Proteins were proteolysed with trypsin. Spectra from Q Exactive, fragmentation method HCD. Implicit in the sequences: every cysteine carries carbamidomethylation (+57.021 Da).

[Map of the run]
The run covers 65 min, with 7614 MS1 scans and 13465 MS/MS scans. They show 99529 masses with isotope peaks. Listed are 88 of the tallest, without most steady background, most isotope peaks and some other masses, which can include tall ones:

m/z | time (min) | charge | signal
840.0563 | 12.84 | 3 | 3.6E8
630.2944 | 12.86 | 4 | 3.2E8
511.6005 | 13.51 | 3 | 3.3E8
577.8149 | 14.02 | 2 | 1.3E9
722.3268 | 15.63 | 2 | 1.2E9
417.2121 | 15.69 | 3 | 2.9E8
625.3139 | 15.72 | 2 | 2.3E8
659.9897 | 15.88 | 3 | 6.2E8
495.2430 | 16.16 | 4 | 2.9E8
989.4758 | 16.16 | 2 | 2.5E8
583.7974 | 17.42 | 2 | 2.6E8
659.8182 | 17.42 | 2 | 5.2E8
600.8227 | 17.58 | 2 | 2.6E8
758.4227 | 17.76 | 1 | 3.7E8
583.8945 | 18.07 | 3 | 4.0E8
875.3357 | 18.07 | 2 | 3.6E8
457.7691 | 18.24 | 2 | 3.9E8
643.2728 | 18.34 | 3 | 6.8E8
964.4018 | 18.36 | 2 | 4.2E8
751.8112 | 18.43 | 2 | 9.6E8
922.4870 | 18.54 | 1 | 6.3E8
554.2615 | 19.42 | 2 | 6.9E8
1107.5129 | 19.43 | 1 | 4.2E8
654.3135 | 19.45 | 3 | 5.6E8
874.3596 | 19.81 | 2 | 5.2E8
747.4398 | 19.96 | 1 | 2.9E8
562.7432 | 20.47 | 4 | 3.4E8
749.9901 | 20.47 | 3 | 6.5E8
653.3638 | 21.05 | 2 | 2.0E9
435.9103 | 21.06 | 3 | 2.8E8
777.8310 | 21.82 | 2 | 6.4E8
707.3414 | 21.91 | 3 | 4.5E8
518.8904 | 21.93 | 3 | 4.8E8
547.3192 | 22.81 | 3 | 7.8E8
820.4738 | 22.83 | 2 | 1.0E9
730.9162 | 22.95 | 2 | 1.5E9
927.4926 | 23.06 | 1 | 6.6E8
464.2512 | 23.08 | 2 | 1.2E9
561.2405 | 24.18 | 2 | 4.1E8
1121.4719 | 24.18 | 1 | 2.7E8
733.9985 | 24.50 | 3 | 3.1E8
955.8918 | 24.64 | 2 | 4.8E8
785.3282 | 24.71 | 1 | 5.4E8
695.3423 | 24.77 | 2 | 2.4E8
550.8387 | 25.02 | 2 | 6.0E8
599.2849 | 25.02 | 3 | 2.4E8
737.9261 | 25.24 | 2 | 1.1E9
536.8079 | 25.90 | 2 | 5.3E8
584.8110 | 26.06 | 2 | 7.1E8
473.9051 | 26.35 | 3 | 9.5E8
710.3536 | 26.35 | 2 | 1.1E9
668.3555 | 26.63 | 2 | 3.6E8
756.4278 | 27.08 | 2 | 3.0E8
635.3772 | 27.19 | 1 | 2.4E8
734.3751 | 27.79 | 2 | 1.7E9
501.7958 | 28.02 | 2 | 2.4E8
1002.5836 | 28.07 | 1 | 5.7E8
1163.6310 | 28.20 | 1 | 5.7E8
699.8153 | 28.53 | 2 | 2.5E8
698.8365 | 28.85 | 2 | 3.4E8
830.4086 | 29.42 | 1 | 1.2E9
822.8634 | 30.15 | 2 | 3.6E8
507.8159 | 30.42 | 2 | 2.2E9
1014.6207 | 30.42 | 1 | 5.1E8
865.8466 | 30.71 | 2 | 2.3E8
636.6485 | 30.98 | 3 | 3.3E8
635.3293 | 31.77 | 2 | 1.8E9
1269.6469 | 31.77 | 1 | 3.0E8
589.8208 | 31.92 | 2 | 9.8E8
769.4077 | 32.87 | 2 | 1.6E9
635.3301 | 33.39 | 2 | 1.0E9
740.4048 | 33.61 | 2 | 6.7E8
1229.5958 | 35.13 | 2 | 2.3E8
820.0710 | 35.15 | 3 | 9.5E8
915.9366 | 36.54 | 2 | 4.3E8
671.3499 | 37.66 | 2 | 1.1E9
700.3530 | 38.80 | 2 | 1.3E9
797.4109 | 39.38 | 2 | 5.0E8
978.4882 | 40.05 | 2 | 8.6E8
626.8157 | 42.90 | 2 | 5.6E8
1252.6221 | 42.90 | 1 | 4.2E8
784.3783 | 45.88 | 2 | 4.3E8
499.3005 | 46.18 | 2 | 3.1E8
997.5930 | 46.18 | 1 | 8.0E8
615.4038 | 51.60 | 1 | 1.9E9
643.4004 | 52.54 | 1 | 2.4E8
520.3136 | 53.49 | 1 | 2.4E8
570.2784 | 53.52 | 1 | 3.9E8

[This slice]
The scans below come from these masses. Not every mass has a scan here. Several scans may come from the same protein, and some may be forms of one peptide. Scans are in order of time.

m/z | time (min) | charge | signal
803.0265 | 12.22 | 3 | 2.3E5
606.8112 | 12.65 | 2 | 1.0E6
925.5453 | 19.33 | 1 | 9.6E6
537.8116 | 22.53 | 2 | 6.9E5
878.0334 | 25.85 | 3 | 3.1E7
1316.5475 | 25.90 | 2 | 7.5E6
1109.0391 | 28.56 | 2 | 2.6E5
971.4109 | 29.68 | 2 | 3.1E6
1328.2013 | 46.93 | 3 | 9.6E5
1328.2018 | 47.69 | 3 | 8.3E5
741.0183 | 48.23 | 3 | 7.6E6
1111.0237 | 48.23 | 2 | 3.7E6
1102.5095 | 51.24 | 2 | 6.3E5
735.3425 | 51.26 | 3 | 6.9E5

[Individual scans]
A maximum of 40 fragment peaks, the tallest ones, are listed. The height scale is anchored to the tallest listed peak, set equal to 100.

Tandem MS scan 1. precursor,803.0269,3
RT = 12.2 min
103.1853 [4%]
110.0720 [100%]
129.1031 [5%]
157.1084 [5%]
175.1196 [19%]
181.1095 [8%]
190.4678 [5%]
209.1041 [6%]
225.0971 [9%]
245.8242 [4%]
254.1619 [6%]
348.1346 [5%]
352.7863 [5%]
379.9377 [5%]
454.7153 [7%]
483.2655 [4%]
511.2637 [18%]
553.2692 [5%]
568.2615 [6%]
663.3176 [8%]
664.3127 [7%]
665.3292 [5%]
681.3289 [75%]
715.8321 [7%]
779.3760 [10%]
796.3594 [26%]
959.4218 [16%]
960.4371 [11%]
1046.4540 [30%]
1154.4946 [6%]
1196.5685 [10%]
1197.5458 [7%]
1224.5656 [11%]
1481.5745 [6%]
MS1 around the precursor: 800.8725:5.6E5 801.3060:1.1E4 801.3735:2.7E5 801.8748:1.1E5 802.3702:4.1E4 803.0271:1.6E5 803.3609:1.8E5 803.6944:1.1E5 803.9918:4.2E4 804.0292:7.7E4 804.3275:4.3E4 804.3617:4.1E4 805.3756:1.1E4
Suggested sequence: RPGAEPGNEGSTAHSYN[Deamidated]QYSQR [confident]
Peak annotations:
- 110.07: imm H
- 157.11: y1-H2O
- 175.12: y1
- 181.11: internal AH-CO
- 209.10: internal AH
- 225.10: internal HS
- 254.16: b2
- 454.72: b9^2
- 483.27: a5
- 511.26: b5
- 553.27: y4
- 568.26: b12-H2O^2
- 663.32: y5-H2O
- 664.31: y5-NH3
- 665.33: b7
- 681.33: y5
- 715.83: b15-H2O^2
- 779.38: b8
- 796.36: y6
- 959.42: y7
- 1046.45: y8
- 1196.57: a13
- 1224.57: b13

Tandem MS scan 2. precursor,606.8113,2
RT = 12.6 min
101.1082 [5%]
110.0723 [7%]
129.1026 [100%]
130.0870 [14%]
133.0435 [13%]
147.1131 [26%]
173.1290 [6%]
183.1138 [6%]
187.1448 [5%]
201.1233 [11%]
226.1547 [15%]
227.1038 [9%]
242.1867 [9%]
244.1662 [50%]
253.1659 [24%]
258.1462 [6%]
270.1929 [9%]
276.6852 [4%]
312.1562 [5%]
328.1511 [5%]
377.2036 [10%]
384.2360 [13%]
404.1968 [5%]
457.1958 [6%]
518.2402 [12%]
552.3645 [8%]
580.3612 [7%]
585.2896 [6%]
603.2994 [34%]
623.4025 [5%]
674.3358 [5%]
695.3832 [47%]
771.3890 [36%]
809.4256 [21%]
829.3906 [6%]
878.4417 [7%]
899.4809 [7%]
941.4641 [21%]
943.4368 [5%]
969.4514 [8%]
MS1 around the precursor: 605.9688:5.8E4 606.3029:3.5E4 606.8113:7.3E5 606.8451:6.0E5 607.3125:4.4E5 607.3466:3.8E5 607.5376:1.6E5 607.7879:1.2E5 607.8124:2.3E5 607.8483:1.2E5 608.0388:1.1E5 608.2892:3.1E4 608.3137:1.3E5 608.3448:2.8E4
Suggested sequence: IRNPVDNCPK [confident]
Peak annotations:
- 101.11: imm K
- 129.10: y1-H2O
- 130.09: y1-NH3
- 133.04: imm C(cam)
- 147.11: y1
- 226.15: y2-H2O
- 244.17: y2
- 253.17: b2-NH3
- 270.19: b2
- 312.16: internal PVD
- 384.24: b3
- 404.20: y3
- 518.24: y4
- 552.36: a5
- 580.36: b5
- 695.38: b6
- 809.43: b7
- 829.39: y7
- 941.46: a8
- 943.44: y8
- 969.45: b8
Likely co-fragmented peptide: VTIKPAPETEK/2 at m/z 606.85, with b2 201.12, y3 377.20, y5 603.30, y6 674.34, y7 771.39, y8 899.48

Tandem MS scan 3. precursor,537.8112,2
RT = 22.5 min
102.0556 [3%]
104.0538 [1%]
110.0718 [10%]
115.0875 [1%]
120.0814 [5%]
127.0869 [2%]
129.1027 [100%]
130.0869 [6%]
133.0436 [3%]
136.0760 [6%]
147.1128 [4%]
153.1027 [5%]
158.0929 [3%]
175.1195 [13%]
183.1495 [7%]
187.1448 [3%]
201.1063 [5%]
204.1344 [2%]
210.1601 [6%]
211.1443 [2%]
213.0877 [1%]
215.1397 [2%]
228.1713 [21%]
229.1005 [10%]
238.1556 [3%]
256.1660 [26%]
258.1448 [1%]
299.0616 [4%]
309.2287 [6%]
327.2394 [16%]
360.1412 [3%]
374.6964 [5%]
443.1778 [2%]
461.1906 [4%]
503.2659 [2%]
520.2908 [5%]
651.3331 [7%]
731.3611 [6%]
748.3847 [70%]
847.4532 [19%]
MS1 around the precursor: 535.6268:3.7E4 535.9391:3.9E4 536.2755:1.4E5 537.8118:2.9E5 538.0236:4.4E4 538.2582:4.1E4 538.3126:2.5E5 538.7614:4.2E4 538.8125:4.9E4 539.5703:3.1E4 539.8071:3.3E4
Suggested sequence: VKVPMMTLR [confident]
Peak annotations:
- 104.05: imm M
- 158.09: y1-NH3
- 175.12: y1
- 187.14: internal TL-CO
- 201.11: internal PM-CO
- 204.13: b4-NH3^2
- 210.16: b2-H2O
- 211.14: b2-NH3
- 215.14: internal TL
- 228.17: b2
- 229.10: internal PM
- 309.23: b3-H2O
- 327.24: b3
- 360.14: internal PMM
- 374.70: y6^2
- 461.19: internal PMMT
- 503.27: y4-NH3
- 520.29: y4
- 651.33: y5
- 731.36: y6-NH3
- 748.38: y6
- 847.45: y7

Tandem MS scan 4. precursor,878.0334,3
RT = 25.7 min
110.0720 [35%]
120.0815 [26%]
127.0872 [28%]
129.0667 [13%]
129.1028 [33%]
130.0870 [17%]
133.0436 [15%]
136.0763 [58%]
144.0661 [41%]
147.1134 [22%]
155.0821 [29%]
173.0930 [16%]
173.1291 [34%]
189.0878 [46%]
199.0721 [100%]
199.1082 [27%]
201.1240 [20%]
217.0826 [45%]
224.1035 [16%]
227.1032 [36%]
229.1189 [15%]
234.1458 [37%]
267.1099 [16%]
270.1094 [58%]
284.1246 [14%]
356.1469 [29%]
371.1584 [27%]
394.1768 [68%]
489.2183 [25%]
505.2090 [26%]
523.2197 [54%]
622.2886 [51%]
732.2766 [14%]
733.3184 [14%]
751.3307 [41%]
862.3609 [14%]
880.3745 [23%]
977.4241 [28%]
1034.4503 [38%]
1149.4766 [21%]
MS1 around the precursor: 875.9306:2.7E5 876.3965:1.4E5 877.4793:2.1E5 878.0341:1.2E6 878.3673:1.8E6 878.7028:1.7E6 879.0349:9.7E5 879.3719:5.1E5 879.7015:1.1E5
Suggested sequence: DTATFGCHETYSLDGPEEVECSK [confident]
Peak annotations:
- 110.07: imm H
- 120.08: imm F
- 127.09: internal GP-CO
- 129.10: y1-H2O
- 130.09: y1-NH3
- 133.04: imm C(cam)
- 136.08: imm Y
- 147.11: y1
- 155.08: internal GP
- 173.09: internal TA
- 173.13: internal SL-CO
- 189.09: a2
- 199.07: b2-H2O
- 199.11: internal PE-CO
- 201.12: internal SL
- 217.08: b2
- 227.10: internal PE
- 229.12: internal LD
- 234.15: y2
- 267.11: internal HE
- 270.11: b3-H2O
- 284.12: internal GPE
- 356.15: internal PEE
- 371.16: b4-H2O
- 394.18: y3
- 489.22: y8^2
- 505.21: y4-H2O
- 523.22: y4
- 622.29: y5
- 733.32: y6-H2O
- 751.33: y6
- 862.36: y7-H2O
- 880.37: y7
- 977.42: y8
- 1034.45: y9
- 1149.48: y10

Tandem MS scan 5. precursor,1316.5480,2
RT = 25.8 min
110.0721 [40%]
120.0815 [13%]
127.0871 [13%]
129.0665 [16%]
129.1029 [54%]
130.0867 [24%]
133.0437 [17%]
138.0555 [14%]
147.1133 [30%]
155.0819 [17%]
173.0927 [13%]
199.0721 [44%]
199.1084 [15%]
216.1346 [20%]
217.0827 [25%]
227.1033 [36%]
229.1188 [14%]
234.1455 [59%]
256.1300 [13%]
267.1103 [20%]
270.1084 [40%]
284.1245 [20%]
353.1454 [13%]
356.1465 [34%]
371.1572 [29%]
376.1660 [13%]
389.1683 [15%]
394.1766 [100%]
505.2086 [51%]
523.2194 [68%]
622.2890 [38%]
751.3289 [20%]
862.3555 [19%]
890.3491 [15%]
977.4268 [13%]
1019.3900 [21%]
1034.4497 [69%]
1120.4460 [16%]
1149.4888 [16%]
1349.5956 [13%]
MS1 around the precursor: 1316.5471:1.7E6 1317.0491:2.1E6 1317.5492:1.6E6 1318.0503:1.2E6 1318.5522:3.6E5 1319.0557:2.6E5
Same neutral mass as scan 4, at another charge and at about the same time. The peaks in common include scan 4's y1, y2, y3, y4, y5, y6, y8 and y9.
Suggested sequence: DTATFGCHETYSLDGPEEVECSK [confident]
Peak annotations:
- 110.07: imm H
- 120.08: imm F
- 127.09: internal GP-CO
- 129.10: y1-H2O
- 130.09: y1-NH3
- 133.04: imm C(cam)
- 147.11: y1
- 155.08: internal GP
- 173.09: internal TA
- 199.07: b2-H2O
- 199.11: internal PE-CO
- 216.13: y2-H2O
- 217.08: b2
- 227.10: internal PE
- 229.12: internal LD
- 234.15: y2
- 267.11: internal HE
- 270.11: b3-H2O
- 284.12: internal GPE
- 356.15: internal PEE
- 371.16: b4-H2O
- 376.17: y3-H2O
- 389.17: b4
- 394.18: y3
- 505.21: y4-H2O
- 523.22: y4
- 622.29: y5
- 751.33: y6
- 862.36: a8
- 890.35: b8
- 977.43: y8
- 1019.39: b9
- 1034.45: y9
- 1120.45: b10
- 1349.60: y12

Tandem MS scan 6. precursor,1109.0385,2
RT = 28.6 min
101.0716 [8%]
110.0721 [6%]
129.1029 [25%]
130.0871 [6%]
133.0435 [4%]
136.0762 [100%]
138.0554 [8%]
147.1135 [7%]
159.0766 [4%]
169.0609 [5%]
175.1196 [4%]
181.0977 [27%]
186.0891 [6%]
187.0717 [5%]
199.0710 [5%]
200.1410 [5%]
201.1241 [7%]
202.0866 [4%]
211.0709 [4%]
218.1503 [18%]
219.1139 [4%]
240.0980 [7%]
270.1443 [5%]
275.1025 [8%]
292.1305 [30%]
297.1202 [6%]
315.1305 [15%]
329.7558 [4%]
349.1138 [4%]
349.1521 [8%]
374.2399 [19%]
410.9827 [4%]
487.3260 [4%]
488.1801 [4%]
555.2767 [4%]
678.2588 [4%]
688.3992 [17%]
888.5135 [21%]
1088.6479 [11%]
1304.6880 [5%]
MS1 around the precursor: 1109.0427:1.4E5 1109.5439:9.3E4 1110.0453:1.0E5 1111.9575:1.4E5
Suggested sequence: YQGEQGSYSETVSISNLGVAK [confident]
Peak annotations:
- 101.07: imm Q
- 129.10: y1-H2O
- 130.09: y1-NH3
- 136.08: imm Y
- 147.11: y1
- 159.08: internal GE-CO
- 169.06: internal GE-H2O
- 186.09: internal QG
- 187.07: internal GE
- 200.14: y2-H2O
- 201.12: y2-NH3
- 218.15: y2
- 275.10: b2-NH3
- 292.13: b2
- 297.12: internal QGE-H2O
- 315.13: internal QGE
- 349.15: b3
- 374.24: y4
- 487.33: y5
- 688.40: y7
- 888.51: y9
- 1088.65: y11

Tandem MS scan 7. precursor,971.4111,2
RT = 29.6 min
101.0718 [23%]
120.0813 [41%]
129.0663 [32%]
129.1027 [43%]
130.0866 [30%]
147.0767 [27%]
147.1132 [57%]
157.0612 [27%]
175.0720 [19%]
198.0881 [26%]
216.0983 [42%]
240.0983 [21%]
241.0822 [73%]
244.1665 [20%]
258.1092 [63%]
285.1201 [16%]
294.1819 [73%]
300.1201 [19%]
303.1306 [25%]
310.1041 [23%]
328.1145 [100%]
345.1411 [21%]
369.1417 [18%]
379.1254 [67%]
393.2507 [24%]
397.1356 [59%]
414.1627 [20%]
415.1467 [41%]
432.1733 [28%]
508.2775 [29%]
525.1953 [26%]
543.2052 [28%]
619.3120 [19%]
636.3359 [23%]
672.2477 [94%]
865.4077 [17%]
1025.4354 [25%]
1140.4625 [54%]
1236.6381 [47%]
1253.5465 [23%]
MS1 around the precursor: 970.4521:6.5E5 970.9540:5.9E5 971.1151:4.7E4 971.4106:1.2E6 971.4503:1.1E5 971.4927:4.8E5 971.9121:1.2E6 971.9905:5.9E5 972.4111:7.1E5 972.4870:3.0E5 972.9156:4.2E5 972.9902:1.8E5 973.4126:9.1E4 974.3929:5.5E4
Suggested sequence: QESSQEIDCNDQDVFK [confident]
Peak annotations:
- 101.07: a1
- 120.08: imm F
- 129.10: y1-H2O
- 130.09: y1-NH3
- 147.08: internal SS-CO
- 147.11: y1
- 157.06: internal SS-H2O
- 175.07: internal SS
- 198.09: internal SQ-H2O
- 216.10: internal SQ
- 240.10: b2-H2O
- 241.08: b2-NH3
- 258.11: b2
- 285.12: internal SSQ-H2O
- 294.18: y2
- 303.13: internal SSQ
- 328.11: b3-NH3
- 345.14: b3
- 393.25: y3
- 414.16: b4-H2O
- 415.15: b4-NH3
- 432.17: b4
- 508.28: y4
- 543.21: b5-NH3
- 619.31: y5-NH3
- 636.34: y5
- 672.25: b6-NH3
- 865.41: y7
- 1025.44: y8
- 1140.46: y9
- 1253.55: y10

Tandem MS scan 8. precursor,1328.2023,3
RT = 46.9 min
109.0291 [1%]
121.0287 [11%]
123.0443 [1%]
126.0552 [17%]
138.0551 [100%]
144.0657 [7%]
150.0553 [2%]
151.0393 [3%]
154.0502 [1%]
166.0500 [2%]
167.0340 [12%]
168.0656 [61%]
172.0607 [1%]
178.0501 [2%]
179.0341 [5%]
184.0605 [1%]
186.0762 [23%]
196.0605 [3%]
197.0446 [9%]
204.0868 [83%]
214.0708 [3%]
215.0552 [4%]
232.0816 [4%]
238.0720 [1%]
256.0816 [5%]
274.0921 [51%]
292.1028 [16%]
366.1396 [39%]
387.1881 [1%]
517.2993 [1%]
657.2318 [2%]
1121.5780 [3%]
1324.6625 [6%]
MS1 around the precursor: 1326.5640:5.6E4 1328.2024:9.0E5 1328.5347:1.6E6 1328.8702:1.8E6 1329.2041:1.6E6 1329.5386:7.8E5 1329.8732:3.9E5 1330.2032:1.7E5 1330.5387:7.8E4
Suggested sequence: no reliable match

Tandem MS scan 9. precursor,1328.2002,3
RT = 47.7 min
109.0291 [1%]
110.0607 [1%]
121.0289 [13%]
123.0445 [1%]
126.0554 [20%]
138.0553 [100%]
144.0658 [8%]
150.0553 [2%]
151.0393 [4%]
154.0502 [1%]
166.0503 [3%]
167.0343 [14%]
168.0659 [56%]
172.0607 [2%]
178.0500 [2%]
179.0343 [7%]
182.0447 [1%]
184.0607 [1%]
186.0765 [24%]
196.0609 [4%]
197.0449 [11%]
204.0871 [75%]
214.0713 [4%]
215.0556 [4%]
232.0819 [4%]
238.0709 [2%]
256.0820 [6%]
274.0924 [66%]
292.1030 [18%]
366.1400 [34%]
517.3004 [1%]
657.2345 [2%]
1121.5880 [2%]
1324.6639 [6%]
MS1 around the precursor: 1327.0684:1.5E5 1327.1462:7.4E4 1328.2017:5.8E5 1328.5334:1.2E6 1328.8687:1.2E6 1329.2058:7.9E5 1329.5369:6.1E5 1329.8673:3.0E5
Suggested sequence: unidentified

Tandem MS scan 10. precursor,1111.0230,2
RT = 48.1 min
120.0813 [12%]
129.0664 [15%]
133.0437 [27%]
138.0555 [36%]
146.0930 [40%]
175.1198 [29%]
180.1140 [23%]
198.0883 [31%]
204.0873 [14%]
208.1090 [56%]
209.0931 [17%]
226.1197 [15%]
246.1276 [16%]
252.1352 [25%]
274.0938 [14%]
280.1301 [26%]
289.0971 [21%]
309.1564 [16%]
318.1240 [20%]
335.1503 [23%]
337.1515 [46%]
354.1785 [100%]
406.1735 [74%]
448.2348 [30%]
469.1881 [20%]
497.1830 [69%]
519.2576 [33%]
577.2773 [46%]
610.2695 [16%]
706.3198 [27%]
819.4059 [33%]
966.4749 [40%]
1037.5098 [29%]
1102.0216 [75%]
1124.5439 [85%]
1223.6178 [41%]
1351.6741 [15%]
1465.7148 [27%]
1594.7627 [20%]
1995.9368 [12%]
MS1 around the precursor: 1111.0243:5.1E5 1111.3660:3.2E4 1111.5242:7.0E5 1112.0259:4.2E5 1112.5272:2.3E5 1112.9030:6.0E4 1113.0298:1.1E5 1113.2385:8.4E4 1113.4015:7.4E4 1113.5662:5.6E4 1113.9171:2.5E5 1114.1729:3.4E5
Suggested sequence: QPAGCLENQVSAFLEEICR [confident]
Peak annotations:
- 120.08: imm F
- 129.07: internal AG
- 133.04: imm C(cam)
- 175.12: y1
- 208.11: b2-H2O
- 209.09: b2-NH3
- 226.12: b2
- 280.13: b3-NH3
- 289.10: internal AGC
- 318.12: y2-NH3
- 335.15: y2
- 337.15: b4-NH3
- 354.18: b4
- 448.23: y3
- 497.18: b5-NH3
- 577.28: y4
- 610.27: b6-NH3
- 706.32: y5
- 819.41: y6
- 966.47: y7
- 1037.51: y8
- 1102.02: precursor-H2O^2
- 1124.54: y9
- 1223.62: y10
- 1351.67: y11
- 1465.71: y12
- 1594.76: y13
- 1995.94: y17

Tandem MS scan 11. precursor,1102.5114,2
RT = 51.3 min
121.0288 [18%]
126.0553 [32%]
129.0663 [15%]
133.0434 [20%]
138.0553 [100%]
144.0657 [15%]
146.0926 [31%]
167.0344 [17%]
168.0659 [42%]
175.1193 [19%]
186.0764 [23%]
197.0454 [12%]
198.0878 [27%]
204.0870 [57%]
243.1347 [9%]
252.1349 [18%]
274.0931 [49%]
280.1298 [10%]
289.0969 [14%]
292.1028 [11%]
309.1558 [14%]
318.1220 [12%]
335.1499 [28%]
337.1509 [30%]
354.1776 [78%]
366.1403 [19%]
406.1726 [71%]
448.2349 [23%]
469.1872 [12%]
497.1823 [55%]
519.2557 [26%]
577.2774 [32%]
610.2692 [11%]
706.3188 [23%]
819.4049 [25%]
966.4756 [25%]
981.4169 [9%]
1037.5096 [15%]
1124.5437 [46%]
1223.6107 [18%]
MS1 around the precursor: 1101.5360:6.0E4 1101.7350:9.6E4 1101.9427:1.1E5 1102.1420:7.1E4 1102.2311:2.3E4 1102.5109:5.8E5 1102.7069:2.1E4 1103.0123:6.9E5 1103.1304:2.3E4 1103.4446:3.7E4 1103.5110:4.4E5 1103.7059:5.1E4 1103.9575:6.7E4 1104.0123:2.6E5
Compared with scan 10, the neutral mass is about 17.02 Da lighter. Recurring here: that scan's y3, y4, y5, y6, y7, y8, y9 and y10. Moved by the same mass: that scan's b4 to 337.15.
Suggested sequence: [Gln->pyro-Glu]-QPAGCLENQVSAFLEEICR [confident]
Peak annotations:
- 133.04: imm C(cam)
- 175.12: y1
- 252.13: a3
- 280.13: b3
- 289.10: internal AGC
- 309.16: a4
- 318.12: y2-NH3
- 335.15: y2
- 337.15: b4
- 448.23: y3
- 469.19: a5
- 497.18: b5
- 577.28: y4
- 610.27: b6
- 706.32: y5
- 819.40: y6
- 966.48: y7
- 981.42: b9
- 1037.51: y8
- 1124.54: y9
- 1223.61: y10

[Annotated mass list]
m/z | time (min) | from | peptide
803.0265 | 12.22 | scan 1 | RPGAEPGNEGSTAHSYN[Deamidated]QYSQR
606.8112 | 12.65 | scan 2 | IRNPVDNCPK
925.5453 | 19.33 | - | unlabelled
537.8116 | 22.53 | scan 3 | VKVPMMTLR
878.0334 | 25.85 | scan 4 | DTATFGCHETYSLDGPEEVECSK
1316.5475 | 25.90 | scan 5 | DTATFGCHETYSLDGPEEVECSK
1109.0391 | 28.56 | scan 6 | YQGEQGSYSETVSISNLGVAK
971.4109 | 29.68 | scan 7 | QESSQEIDCNDQDVFK
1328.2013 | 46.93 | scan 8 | unlabelled
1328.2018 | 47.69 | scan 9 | unlabelled
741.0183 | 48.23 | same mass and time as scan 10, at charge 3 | QPAGCLENQVSAFLEEICR
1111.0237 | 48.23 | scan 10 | QPAGCLENQVSAFLEEICR
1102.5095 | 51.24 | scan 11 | [Gln->pyro-Glu]-QPAGCLENQVSAFLEEICR
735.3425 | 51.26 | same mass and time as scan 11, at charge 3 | [Gln->pyro-Glu]-QPAGCLENQVSAFLEEICR